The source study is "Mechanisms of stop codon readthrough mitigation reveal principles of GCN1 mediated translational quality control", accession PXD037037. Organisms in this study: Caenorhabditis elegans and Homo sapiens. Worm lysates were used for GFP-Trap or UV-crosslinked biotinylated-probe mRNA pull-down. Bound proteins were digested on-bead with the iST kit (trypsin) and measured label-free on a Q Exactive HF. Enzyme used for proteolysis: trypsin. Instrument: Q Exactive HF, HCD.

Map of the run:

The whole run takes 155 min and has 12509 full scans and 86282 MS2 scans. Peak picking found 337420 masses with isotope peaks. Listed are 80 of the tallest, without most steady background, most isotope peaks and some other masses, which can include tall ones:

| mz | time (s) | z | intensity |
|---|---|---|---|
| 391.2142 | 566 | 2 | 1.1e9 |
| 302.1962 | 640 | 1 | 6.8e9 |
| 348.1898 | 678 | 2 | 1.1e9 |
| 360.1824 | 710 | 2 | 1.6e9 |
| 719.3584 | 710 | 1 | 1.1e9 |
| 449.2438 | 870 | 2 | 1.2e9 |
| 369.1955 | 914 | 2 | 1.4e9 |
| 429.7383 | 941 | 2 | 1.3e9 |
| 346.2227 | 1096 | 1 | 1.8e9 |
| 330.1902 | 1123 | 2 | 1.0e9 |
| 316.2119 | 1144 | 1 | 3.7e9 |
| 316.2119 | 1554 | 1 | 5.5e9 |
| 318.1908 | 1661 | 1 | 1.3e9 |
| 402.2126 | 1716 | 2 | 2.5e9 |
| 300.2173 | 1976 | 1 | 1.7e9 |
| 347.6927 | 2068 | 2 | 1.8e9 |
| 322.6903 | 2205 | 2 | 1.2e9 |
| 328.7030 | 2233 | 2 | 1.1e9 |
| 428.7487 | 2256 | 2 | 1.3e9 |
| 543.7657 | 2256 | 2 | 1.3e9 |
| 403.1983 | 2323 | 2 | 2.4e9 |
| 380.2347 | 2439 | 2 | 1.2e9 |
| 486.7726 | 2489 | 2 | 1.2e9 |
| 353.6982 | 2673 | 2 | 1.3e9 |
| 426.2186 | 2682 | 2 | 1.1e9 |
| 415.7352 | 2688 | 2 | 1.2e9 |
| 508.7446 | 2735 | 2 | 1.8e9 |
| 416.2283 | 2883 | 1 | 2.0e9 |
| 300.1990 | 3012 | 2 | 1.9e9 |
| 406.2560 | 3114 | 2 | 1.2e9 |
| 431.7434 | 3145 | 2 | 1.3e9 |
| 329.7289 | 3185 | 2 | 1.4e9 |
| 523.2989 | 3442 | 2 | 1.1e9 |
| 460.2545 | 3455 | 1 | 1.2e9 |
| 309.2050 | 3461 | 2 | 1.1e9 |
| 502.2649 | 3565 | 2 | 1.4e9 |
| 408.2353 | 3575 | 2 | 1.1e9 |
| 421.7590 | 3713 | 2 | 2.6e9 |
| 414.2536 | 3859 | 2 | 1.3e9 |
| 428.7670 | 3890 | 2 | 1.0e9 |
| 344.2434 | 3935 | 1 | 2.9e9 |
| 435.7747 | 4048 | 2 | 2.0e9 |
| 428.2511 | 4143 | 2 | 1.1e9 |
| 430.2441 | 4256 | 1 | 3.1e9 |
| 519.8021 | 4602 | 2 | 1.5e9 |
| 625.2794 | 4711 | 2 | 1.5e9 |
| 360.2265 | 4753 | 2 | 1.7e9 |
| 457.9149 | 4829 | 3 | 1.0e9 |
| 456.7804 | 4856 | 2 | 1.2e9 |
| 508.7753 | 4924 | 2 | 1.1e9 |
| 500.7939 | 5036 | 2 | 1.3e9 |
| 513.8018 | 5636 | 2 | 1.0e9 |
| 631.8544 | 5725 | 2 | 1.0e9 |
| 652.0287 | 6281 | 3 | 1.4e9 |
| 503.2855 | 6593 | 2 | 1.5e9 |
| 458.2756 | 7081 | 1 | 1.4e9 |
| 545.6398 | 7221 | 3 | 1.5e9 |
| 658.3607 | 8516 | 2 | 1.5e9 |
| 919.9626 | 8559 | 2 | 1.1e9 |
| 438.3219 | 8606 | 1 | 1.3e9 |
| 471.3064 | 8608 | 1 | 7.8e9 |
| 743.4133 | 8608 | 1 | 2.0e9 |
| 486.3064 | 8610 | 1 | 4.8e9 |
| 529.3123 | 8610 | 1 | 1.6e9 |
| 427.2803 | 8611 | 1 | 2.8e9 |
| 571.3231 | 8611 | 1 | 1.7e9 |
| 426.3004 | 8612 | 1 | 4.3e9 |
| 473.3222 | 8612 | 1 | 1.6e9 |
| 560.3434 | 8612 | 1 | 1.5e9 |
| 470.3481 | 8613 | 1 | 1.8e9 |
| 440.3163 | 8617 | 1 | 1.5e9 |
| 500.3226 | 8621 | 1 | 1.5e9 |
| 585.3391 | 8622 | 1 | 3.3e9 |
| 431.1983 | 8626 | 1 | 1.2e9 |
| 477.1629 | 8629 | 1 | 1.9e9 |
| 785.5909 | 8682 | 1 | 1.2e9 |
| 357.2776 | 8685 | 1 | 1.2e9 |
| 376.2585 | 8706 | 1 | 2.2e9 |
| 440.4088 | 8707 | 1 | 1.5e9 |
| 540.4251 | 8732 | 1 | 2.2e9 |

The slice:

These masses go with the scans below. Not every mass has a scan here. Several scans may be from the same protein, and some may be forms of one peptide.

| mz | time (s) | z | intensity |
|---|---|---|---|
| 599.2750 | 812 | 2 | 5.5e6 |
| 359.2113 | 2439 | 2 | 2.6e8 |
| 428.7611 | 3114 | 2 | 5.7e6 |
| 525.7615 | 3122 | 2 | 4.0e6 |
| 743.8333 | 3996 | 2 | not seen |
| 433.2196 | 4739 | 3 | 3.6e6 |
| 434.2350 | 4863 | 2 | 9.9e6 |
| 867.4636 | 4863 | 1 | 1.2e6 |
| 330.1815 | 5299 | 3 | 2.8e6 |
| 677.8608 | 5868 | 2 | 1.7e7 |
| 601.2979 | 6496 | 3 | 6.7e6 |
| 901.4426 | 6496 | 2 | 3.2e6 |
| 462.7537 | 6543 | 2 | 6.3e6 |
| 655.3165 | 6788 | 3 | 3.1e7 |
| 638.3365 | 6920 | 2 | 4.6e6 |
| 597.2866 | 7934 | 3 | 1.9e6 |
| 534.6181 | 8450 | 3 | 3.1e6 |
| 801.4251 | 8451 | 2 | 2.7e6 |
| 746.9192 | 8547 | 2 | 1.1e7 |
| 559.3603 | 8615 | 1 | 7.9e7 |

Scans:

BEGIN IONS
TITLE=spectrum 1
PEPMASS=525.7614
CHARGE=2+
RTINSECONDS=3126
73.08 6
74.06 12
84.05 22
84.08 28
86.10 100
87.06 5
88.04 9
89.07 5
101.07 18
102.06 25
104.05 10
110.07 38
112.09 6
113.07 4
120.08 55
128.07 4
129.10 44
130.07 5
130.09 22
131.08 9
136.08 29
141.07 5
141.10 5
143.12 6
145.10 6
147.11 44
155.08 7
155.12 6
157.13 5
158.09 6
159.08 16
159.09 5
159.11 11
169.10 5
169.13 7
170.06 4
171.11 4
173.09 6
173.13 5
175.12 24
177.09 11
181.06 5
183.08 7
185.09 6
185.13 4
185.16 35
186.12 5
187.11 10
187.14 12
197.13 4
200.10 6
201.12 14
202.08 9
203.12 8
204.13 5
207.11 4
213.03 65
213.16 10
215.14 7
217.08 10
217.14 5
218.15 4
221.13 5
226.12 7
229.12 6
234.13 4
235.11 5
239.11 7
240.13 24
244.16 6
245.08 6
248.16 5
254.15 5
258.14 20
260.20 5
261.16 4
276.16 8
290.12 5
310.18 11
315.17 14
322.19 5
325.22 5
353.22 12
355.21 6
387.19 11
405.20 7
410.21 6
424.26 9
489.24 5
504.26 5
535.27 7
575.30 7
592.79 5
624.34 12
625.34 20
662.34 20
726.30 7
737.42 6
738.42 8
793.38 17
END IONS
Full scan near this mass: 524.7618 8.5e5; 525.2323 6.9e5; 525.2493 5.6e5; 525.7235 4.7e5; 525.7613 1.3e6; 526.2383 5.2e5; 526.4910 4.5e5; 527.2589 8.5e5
Peptide call: ASVMSAVEEK - confident
Assignments: y1 (147.11), y1-H2O (129.10), immonium K-NH3 (84.08), immonium E (102.06), b3-H2O (240.13), immonium E-H2O (84.05), y1-NH3 (130.09), b3 (258.14), y6 (662.34), y7 (793.38), b2 (159.08), y3-H2O (387.19), immonium M (104.05), a2 (131.08), y2 (276.16), y5 (575.30), y3 (405.20), b2-H2O (141.07), y4 (504.26)

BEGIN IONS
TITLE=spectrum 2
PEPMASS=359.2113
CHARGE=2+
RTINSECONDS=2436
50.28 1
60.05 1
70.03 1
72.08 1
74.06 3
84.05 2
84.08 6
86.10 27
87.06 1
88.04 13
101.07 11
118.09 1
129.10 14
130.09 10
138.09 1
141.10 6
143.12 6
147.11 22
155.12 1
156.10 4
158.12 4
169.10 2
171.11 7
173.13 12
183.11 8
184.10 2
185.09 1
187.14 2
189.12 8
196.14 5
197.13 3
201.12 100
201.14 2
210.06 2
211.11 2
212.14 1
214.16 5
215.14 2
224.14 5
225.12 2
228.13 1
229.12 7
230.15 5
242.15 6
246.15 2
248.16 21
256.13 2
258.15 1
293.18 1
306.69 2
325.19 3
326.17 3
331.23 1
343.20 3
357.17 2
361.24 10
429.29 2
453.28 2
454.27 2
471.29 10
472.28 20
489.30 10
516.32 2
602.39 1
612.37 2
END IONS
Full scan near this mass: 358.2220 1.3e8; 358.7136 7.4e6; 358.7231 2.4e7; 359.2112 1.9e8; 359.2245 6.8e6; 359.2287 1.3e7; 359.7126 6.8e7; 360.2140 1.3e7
Peptide call: DLGAITK - doubtful; else DLGALTK - doubtful
The I/L forms fit the peaks equally well.
Assignments (best match): a2 (201.12), immonium L/I (86.10), y1 (147.11), y2 (248.16), y5-NH3 (472.28), y1-H2O (129.10), a1 (88.04), y1-NH3 (130.09), y5-H2O (471.29), y3 (361.24), y5 (489.30), b2 (229.12), int(LG) (171.11), immonium K-NH3 (84.08), int(LG-CO) (143.12), int(LGA) (242.15), y2-H2O (230.15), int(IT-H2O) (197.13), immonium T (74.06), int(GAIT) (343.20), b4 (357.17), b2-H2O (211.11), int(IT-CO) (187.14), int(IT) (215.14), y6-NH3²⁺ (293.18), a3 (258.15), y6 (602.39)

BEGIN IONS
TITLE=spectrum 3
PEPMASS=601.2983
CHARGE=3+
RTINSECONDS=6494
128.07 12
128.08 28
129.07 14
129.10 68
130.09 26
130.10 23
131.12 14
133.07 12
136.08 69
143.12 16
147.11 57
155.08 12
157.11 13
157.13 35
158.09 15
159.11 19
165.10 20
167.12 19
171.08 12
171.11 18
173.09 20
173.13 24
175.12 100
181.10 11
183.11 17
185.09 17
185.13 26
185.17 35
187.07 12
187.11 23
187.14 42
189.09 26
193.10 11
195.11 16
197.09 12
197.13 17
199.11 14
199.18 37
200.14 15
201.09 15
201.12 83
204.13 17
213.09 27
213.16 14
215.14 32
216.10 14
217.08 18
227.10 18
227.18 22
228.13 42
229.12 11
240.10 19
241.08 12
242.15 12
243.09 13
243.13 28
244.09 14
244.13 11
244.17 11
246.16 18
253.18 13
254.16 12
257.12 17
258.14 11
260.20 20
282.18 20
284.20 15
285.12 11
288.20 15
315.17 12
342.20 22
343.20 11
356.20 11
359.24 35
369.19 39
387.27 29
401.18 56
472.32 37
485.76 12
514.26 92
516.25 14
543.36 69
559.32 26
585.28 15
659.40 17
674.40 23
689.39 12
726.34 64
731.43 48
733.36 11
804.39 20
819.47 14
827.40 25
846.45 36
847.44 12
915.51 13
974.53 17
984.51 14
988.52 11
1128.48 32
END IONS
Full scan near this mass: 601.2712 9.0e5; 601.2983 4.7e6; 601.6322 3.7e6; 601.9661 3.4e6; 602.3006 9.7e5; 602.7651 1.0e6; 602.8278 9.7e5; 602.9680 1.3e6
Peptide call: REDLPDTEDGMAILAR - confident
Assignments: y1 (175.12), b4 (514.26), y5 (543.36), b6 (726.34), b3 (401.18), y7 (731.43), y4 (472.32), y8 (846.45), y3 (359.24), b10 (1128.48), b7 (827.40), y6 (674.40), y2 (246.16), y1-NH3 (158.09), y1-H2O (157.11)

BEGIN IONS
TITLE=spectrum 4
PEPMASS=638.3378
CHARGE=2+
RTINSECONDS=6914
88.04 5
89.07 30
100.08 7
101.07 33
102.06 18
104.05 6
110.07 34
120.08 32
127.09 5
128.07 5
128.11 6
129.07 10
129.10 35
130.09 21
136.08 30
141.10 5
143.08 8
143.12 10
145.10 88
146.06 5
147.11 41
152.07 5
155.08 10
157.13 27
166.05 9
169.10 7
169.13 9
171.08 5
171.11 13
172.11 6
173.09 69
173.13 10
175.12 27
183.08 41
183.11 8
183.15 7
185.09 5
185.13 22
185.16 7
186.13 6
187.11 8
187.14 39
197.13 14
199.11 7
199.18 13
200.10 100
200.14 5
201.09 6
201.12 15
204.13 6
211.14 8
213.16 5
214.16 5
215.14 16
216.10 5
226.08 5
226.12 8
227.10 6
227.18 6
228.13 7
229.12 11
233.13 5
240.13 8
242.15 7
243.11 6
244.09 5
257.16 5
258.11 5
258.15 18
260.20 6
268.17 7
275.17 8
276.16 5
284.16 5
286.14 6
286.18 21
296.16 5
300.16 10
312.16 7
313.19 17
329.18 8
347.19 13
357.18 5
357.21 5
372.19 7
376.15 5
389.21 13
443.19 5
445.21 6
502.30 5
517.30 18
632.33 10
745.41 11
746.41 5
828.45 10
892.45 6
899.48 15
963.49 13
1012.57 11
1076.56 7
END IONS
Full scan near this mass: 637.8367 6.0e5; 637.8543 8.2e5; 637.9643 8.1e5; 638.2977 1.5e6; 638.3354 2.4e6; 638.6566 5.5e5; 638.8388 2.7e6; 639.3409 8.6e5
Peptide call: AQLAM(ox)LDGLAEK - confident
Assignments: b2 (200.10), y1 (147.11), b2-NH3 (183.08), y1-H2O (129.10), immonium Q (101.07), y1-NH3 (130.09), y5 (517.30), immonium E (102.06), y2-H2O (258.15), b3 (313.19), y9-CH4SO (899.48), y3 (347.19), y9 (963.49), y7 (745.41), y10-CH4SO (1012.57), y6 (632.33), y8-CH4SO (828.45), y3-H2O (329.18), int(GLA) (242.15), y10 (1076.56), immonium M (104.05), int(LDG) (286.14), a2 (172.11), y8 (892.45), immonium D (88.04), y2 (276.16), b3-NH3 (296.16), int(DGLA) (357.18), int(M(ox)LD) (376.15)

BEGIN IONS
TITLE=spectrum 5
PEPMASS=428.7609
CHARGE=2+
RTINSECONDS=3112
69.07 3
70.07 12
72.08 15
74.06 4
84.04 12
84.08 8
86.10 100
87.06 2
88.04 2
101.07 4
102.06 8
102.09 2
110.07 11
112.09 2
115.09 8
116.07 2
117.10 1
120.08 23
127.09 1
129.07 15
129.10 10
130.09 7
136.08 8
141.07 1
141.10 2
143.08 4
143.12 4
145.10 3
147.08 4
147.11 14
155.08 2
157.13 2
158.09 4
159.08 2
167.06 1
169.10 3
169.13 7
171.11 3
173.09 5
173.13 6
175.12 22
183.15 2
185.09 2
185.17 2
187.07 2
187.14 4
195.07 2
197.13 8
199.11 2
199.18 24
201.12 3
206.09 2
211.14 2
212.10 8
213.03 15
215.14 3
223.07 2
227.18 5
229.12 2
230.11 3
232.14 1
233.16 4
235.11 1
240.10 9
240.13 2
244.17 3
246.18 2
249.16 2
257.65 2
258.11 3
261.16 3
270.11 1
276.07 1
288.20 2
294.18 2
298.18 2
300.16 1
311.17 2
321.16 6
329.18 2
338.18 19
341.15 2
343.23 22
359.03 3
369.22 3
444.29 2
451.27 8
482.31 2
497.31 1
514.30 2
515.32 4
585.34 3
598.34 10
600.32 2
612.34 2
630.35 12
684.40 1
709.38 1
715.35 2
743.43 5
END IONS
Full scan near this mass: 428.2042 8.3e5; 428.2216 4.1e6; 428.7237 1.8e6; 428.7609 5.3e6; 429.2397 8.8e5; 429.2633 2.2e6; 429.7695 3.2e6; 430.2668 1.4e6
Peptide call: ILDATPVK - confident
Assignments: immonium L/I (86.10), a2 (199.18), y3 (343.23), immonium V (72.08), y1 (147.11), y6 (630.35), immonium P (70.07), y1-H2O (129.10), immonium K-NH3 (84.08), y1-NH3 (130.09), y7 (743.43), b2 (227.18), y5 (515.32), immonium T (74.06), y2 (246.18), y4 (444.29), immonium D (88.04), y6-H2O (612.34), y5-H2O²⁺ (249.16), int(TPV) (298.18), y5-H2O (497.31)

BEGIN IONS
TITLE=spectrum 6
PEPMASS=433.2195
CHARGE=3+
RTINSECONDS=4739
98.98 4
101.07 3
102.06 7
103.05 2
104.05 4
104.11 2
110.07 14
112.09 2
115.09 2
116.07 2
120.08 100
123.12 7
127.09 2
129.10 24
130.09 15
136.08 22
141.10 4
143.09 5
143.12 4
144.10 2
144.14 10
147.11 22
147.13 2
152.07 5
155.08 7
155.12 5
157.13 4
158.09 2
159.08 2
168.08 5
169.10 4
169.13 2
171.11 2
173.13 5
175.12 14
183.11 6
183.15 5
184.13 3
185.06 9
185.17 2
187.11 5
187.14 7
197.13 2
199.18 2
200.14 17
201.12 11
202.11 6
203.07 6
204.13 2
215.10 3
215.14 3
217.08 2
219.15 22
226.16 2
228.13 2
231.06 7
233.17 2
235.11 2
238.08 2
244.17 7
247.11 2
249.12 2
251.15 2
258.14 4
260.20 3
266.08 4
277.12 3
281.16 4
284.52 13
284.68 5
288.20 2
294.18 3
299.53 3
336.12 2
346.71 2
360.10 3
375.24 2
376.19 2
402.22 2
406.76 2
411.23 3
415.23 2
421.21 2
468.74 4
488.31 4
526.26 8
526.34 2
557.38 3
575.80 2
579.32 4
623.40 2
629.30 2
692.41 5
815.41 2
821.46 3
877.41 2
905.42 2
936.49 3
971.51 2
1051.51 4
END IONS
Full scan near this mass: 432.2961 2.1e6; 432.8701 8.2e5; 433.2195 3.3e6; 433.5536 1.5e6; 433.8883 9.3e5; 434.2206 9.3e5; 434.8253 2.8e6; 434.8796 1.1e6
Peptide call: FVDDEIRFEK - confident
Assignments: immonium F (120.08), y1-H2O (129.10), y1 (147.11), a2 (219.15), y1-NH3 (130.09), y8²⁺ (526.26), immonium E (102.06), y5 (692.41), y4 (579.32), y7²⁺ (468.74), y8 (1051.51), y4-H2O²⁺ (281.16), y2-H2O (258.14), y6²⁺ (411.23), y6 (821.46), int(DDE) (360.10), y7 (936.49), y6-H2O²⁺ (402.22), y9²⁺ (575.80), immonium R-NH3 (112.09), y5²⁺ (346.71)

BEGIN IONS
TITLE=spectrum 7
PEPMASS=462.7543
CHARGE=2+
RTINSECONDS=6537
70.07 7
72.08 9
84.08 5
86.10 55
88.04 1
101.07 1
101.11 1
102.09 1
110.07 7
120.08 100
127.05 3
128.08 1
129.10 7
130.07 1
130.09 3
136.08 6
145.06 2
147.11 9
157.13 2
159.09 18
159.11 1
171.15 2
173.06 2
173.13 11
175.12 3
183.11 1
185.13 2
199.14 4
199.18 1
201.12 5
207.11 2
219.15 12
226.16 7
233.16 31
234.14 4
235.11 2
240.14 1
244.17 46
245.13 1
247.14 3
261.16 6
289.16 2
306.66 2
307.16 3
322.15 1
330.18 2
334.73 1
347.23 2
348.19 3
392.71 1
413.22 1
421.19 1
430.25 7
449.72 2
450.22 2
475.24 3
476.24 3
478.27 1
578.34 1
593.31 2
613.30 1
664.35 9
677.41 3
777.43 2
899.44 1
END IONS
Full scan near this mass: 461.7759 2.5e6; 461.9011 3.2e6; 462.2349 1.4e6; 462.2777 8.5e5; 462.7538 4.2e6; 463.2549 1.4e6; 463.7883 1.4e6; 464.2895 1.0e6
Peptide call: FLAYWPK - confident
Assignments: immonium F (120.08), immonium L/I (86.10), y2 (244.17), a2 (233.16), immonium W (159.09), y1 (147.11), y5 (664.35), y3 (430.25), immonium P (70.07), y2-H2O (226.16), y1-H2O (129.10), b2 (261.16), immonium Y (136.08), immonium K-NH3 (84.08), y1-NH3 (130.09), int(LAY) (348.19), int(AY) (235.11), int(AY-CO) (207.11), y4 (593.31), y6 (777.43), int(LA) (185.13), int(LA-CO) (157.13), y3-NH3 (413.22), immonium K (101.11), int(AYW) (421.19)

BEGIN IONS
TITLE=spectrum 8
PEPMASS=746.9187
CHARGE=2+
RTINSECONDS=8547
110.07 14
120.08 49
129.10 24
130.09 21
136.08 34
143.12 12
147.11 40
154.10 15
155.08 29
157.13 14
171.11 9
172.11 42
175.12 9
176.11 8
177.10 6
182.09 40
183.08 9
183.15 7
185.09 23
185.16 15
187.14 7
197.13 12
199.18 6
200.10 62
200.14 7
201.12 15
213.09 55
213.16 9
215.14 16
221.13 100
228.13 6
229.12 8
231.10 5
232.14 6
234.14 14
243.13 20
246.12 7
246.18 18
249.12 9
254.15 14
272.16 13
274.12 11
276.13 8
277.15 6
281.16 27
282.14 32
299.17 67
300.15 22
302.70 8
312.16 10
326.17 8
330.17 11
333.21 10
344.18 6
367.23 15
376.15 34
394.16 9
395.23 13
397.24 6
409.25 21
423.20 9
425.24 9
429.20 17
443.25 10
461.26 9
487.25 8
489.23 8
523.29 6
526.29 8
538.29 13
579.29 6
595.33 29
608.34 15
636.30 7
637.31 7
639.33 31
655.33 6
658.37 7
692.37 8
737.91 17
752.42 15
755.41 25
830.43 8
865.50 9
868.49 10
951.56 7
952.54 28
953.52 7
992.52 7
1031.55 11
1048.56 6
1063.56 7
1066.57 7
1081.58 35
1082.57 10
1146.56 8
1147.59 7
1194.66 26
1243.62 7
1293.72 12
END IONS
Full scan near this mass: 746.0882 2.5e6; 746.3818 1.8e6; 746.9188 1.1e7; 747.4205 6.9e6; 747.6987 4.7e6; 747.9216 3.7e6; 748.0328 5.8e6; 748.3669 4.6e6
Peptide call: QAVIESLITEYVK - confident
Assignments: b3 (299.17), b2 (200.10), a2 (172.11), y1 (147.11), b2-H2O (182.09), y9 (1081.58), immonium Y (136.08), int(TEY-H2O) (376.15), b3-NH3 (282.14), y5 (639.33), y8 (952.54), b3-H2O (281.16), y10 (1194.66), y1-H2O (129.10), y1-NH3 (130.09), y3 (409.25), y2 (246.18), precursor-H2O²⁺ (737.91), y6 (752.42), b4-NH3 (395.23), y4 (538.29), y11 (1293.72), int(IES) (330.17), int(IES-H2O) (312.16), int(IESL) (443.25), b2-NH3 (183.08), y7 (865.50), int(TEY) (394.16), int(ITE-H2O) (326.17), y9-H2O (1063.56), b10-H2O (1066.57), int(ITE) (344.18), b5-H2O (523.29)

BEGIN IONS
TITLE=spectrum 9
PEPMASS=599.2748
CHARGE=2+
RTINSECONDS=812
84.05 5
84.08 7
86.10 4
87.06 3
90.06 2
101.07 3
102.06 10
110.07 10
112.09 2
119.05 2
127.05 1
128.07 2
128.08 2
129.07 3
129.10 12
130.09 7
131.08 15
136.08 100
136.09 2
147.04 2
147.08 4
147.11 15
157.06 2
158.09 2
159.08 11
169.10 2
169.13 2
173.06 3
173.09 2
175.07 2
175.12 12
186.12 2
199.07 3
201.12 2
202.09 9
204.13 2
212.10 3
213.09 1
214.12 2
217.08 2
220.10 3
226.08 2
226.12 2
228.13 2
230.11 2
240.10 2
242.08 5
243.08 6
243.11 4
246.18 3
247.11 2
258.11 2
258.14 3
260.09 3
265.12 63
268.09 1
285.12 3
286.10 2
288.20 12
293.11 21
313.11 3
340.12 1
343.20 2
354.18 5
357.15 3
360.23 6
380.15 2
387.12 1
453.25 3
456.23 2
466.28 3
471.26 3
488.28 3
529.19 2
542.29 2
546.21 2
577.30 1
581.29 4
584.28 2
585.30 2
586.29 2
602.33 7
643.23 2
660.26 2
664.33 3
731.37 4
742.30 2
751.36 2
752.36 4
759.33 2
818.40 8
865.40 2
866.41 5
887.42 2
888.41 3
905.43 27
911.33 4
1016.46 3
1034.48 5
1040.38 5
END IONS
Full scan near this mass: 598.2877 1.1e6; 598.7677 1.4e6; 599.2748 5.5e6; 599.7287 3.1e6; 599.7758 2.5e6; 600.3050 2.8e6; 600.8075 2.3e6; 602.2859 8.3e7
Peptide call: YESSENQNVK - confident
Assignments: immonium Y (136.08), a2 (265.12), y8 (905.43), b2 (293.11), y1 (147.11), y1-H2O (129.10), immonium E (102.06), y7 (818.40), y5 (602.33), y1-NH3 (130.09), immonium K-NH3 (84.08), y3 (360.23), y9 (1034.48), immonium E-H2O (84.05), int(NQ) (243.11), int(SS-CO) (147.08), y6 (731.37), y8-NH3 (888.41), immonium Q (101.07), y2 (246.18), immonium N (87.06), int(ES-H2O) (199.07), y4-NH3 (471.26), int(NQN) (357.15), y9-H2O (1016.46), y4 (488.28), int(ES) (217.08), int(NV-CO) (186.12), int(SS) (175.07), y3-NH3 (343.20), b3 (380.15), int(SS-H2O) (157.06), y5-NH3 (585.30), y8-H2O (887.42), int(NV) (214.12)

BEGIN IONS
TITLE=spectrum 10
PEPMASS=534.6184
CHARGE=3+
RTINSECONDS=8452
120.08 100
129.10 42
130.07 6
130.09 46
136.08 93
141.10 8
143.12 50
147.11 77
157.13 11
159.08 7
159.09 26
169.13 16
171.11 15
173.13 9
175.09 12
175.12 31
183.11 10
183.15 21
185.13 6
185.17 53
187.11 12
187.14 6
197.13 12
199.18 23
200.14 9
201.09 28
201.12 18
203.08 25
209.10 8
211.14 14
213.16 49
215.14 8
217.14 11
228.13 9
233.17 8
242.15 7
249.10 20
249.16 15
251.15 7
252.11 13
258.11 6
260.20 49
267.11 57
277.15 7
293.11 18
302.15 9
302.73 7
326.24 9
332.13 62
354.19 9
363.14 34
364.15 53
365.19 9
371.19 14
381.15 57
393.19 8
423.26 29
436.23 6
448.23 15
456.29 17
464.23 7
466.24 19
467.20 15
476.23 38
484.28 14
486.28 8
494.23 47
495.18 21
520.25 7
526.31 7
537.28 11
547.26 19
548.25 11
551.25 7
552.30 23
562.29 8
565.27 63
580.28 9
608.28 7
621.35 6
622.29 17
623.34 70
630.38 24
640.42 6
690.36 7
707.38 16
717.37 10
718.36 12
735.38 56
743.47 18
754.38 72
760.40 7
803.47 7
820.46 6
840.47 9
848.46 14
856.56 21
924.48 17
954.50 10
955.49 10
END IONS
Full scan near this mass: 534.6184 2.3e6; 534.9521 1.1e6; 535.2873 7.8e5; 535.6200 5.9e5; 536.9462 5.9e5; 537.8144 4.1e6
Peptide call: EHNLALGIMAEYIK - confident
Assignments: immonium Y (136.08), y1 (147.11), y6 (754.38), y5 (623.34), b5 (565.27), int(MAE) (332.13), b2 (267.11), b3 (381.15), b7 (735.38), int(AEY) (364.15), int(LG-CO) (143.12), y2 (260.20), b4 (494.23), y1-NH3 (130.09), y1-H2O (129.10), b4-H2O (476.23), b3-H2O (363.14), y3 (423.26), int(AE) (201.09), int(MA) (203.08), y4 (552.30), b2-H2O (249.10), b5-H2O (547.26), a4 (466.24), int(EY) (293.11), y8 (924.48), a7 (707.38), int(YI-CO) (249.16), int(LG) (171.11), b8 (848.46), int(HN) (252.11), b7-NH3 (718.36), int(MA-CO) (175.09), int(LA-CO) (157.13), b7-H2O (717.37), int(NL) (228.13), int(GIM) (302.15), int(NL-CO) (200.14), int(HNL) (365.19), int(YI) (277.15), int(ALG) (242.15), a8 (820.46), int(HNLA) (436.23), int(LA) (185.13)

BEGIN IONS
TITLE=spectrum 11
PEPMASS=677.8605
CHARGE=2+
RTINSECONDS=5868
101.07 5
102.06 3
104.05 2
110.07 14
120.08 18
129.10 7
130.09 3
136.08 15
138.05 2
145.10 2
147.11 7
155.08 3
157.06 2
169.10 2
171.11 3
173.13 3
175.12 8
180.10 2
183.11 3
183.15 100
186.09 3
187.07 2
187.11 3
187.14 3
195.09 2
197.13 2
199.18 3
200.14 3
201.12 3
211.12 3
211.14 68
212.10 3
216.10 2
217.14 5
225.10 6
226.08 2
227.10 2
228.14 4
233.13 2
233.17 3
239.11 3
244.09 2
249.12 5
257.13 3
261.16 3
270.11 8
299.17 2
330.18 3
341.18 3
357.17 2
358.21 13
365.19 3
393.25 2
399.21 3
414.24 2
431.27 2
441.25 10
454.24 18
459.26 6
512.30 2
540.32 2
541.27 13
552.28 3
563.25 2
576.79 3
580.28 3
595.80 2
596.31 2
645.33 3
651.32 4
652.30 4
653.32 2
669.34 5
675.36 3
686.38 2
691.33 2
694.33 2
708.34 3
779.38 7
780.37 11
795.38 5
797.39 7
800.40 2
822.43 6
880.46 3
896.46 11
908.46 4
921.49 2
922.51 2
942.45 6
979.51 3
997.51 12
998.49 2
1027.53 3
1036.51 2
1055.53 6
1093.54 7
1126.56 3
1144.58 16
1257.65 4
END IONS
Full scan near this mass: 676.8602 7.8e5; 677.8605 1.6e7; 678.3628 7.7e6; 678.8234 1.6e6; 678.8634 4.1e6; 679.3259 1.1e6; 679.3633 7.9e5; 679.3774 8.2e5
Peptide call: no reliable match

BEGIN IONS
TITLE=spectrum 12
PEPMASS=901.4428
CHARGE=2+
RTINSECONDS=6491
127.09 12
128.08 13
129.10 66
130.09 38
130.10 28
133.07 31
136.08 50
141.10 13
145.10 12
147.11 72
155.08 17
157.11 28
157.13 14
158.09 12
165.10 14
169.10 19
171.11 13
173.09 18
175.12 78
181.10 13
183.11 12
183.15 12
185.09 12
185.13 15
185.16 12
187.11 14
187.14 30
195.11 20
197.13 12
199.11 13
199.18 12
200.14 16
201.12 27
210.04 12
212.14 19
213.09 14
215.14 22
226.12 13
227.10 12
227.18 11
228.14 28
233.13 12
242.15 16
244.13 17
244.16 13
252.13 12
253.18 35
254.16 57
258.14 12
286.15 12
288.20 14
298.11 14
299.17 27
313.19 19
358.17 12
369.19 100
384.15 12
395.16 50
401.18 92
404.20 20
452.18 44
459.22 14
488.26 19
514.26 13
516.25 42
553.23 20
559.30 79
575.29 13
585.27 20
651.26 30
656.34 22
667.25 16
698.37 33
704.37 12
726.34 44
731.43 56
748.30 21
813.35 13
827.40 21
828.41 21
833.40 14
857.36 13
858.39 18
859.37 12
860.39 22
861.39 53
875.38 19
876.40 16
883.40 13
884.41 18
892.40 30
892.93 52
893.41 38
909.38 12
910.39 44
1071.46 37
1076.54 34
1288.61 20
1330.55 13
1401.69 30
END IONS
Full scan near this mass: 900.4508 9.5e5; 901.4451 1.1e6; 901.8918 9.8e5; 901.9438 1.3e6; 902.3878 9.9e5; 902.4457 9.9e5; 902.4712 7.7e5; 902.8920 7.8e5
Same neutral mass as scan 3, at another charge and at about the same time. Shared peaks include that scan's b3, b4, b6, b7, y1 and y7.
Peptide call: REDLPDTEDGMAILAR - confident
Assignments: b3 (401.18), y1 (175.12), y7 (731.43), precursor-NH3²⁺ (892.93), b6 (726.34), b9 (1071.46), y10 (1076.54), y13 (1401.69), y1-H2O (157.11), b7 M+1 (828.41), b7 (827.40), y12 (1288.61), b4 (514.26), b12 (1330.55), y1-NH3 (158.09), b2 (286.15), b3-NH3 (384.15)

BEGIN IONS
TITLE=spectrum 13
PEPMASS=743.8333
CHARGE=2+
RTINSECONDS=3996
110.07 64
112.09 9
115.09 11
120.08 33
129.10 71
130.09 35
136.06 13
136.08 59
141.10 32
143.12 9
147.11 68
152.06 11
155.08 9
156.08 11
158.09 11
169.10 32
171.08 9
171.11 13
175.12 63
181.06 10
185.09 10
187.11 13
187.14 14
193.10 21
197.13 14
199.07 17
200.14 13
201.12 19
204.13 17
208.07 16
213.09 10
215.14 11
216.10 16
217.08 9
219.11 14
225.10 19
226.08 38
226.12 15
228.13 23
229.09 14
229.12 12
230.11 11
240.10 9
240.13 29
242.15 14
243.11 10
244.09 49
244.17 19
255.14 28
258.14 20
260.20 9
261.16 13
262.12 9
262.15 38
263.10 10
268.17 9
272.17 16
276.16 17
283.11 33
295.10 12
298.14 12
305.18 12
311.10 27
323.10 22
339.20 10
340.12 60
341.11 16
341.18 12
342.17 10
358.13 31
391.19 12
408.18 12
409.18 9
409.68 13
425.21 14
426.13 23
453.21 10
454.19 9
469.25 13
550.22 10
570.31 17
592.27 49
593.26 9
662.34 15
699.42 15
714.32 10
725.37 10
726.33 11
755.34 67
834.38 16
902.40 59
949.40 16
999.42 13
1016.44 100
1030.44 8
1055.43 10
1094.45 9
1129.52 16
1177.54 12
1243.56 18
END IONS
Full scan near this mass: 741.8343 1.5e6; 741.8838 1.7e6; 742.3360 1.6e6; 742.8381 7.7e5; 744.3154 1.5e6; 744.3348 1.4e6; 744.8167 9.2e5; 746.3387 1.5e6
Peptide call: ENNLNFYSNESR - confident
Assignments: y8 (1016.44), y6 (755.34), y1 (175.12), b3-H2O (340.12), y7 (902.40), immonium Y (136.08), y5 (592.27), b2 (244.09), y2 (262.15), b2-H2O (226.08), immonium F (120.08), b3 (358.13), y10 (1243.56), y9 (1129.52), a2 (216.10), b3-NH3 (341.11), y8-NH3 (999.42), y3 (391.19), y1-NH3 (158.09), b4-H2O (453.21), b6-H2O (714.32), int(NNL) (342.17), b4-NH3 (454.19), immonium R-NH3 (112.09)

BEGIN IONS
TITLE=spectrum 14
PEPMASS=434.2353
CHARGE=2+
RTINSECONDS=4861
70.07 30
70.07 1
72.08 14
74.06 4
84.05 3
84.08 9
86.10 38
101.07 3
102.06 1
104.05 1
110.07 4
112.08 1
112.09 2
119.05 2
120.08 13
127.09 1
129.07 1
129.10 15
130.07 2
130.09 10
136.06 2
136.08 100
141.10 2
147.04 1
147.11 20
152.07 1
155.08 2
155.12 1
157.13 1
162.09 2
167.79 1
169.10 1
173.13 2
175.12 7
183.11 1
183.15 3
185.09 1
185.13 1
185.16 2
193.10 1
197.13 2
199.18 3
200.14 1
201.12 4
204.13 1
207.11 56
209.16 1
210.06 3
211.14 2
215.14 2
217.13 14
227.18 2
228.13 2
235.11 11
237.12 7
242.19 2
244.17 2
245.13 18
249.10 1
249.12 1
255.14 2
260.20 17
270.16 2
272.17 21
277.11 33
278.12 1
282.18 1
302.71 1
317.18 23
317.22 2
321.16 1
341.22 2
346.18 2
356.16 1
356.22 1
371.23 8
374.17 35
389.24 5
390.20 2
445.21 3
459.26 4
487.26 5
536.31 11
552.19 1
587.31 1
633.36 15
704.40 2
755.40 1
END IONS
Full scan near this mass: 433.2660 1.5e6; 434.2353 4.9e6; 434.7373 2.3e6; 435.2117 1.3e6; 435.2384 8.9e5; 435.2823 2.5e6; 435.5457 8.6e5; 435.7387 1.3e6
Peptide call: YAPFEIK - confident
Assignments: immonium Y (136.08), a2 (207.11), immonium L/I (86.10), int(PFE) (374.17), immonium P (70.07), y5²⁺ (317.18), y1 (147.11), int(PF) (245.13), y2 (260.20), y5 (633.36), y1-H2O (129.10), int(PF-CO) (217.13), immonium F (120.08), y4 (536.31), b2 (235.11), y1-NH3 (130.09), immonium K-NH3 (84.08), y3-H2O (371.23), int(PFEI) (487.26), y3 (389.24), immonium E-H2O (84.05), int(APFE) (445.21), y6 (704.40), y2-H2O (242.19), int(AP-CO) (141.10), int(FEI) (390.20), int(AP) (169.10), immonium E (102.06)

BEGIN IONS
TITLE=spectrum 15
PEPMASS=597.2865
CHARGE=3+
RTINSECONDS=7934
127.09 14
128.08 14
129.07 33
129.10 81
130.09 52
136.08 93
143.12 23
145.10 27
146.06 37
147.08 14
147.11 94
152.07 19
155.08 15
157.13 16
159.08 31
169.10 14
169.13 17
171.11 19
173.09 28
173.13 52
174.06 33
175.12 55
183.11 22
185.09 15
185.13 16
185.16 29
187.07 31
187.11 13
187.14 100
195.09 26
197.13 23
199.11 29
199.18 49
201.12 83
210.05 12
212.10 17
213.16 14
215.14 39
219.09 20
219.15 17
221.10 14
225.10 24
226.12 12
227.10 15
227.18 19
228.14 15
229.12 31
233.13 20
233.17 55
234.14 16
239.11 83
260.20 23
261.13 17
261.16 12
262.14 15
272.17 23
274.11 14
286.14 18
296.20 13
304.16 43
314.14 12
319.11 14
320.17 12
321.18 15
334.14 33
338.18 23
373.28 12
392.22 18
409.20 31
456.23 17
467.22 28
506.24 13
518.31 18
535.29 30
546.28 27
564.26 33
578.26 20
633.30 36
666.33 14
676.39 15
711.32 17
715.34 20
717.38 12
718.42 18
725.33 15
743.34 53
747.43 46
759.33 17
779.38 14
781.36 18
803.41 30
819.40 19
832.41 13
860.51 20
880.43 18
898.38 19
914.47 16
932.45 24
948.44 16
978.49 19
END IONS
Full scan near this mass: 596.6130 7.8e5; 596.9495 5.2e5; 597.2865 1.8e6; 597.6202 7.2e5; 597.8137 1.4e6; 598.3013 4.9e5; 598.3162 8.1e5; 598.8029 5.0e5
Peptide call: none found

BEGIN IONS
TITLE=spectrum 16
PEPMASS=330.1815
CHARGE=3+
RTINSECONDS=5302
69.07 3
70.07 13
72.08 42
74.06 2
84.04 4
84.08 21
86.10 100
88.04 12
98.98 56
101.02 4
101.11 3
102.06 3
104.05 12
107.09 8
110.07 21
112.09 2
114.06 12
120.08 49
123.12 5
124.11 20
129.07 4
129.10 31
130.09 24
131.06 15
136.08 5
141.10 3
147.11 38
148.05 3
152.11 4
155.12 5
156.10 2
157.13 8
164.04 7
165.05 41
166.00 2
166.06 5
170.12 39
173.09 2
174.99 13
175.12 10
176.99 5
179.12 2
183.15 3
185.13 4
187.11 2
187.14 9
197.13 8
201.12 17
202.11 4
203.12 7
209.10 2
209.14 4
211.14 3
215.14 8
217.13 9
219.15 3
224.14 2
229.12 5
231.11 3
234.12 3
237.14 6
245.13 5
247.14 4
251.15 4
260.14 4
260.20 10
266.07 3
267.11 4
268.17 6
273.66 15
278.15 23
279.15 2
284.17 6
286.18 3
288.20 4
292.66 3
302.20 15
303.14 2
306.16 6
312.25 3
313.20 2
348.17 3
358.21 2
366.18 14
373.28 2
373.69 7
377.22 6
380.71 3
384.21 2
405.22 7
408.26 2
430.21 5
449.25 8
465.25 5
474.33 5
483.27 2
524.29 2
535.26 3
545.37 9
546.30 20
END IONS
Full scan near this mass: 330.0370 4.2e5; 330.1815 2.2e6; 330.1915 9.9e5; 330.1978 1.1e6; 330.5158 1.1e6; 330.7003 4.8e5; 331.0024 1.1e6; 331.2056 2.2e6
Peptide call: DIHVFVMK - confident
Assignments: immonium L/I (86.10), immonium F (120.08), immonium V (72.08), y1 (147.11), y1-H2O (129.10), y1-NH3 (130.09), y2 (278.15), immonium H (110.07), immonium K-NH3 (84.08), a2 (201.12), b3 (366.18), immonium M (104.05), a1 (88.04), y3 (377.22), b2 (229.12), b4 (465.25), y2-H2O (260.14), b3-H2O (348.17), y6²⁺ (380.71), immonium K (101.11), y4 (524.29), y1²⁺ (74.06), int(HVF) (384.21), int(HVFV) (483.27)

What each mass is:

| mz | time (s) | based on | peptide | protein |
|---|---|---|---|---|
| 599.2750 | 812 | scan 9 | YESSENQNVK | C41G7.8 |
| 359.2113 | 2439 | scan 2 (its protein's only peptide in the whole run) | DLGAITK (only a guess) | PGM3 (or a close relative), if the peptide is right (rests on one peptide) |
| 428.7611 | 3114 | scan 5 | ILDATPVK | knl-1 |
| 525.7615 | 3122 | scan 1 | ASVMSAVEEK | tsg-101 |
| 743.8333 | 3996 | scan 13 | ENNLNFYSNESR | C41G7.8 |
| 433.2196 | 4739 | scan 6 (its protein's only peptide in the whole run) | FVDDEIRFEK | gob-1 (rests on one peptide) |
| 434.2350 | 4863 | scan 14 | YAPFEIK | grld-1 |
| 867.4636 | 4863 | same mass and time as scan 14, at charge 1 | YAPFEIK | grld-1 |
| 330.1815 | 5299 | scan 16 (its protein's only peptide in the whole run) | DIHVFVMK | hmr-1 (rests on one peptide) |
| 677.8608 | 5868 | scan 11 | unknown | - |
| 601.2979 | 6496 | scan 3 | REDLPDTEDGMAILAR | vha-4 |
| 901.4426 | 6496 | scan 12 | REDLPDTEDGMAILAR | vha-4 |
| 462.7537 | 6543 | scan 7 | FLAYWPK | hpo-29 |
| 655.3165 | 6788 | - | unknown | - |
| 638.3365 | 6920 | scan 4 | AQLAM(ox)LDGLAEK | hpo-29 |
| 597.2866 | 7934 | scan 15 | unknown | - |
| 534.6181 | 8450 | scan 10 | EHNLALGIMAEYIK | hpo-29 |
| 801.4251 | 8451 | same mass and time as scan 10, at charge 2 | EHNLALGIMAEYIK | hpo-29 |
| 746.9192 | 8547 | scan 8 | QAVIESLITEYVK | hpo-29 |
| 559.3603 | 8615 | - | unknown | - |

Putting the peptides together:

- Scans 4, 7, 8 and 10: 4 peptides of N-alpha-acetyltransferase 16, NatA auxiliary subunit (hpo-29, Q8WTL6). These scans cover residues 170-183, 281-292, 345-357 and 710-716 of its 852 residues.
- Scans 9 and 13: 2 peptides of DUF3278 domain-containing protein (C41G7.8, B0M0N4). These scans cover residues 4-15 and 103-112 of its 187 residues.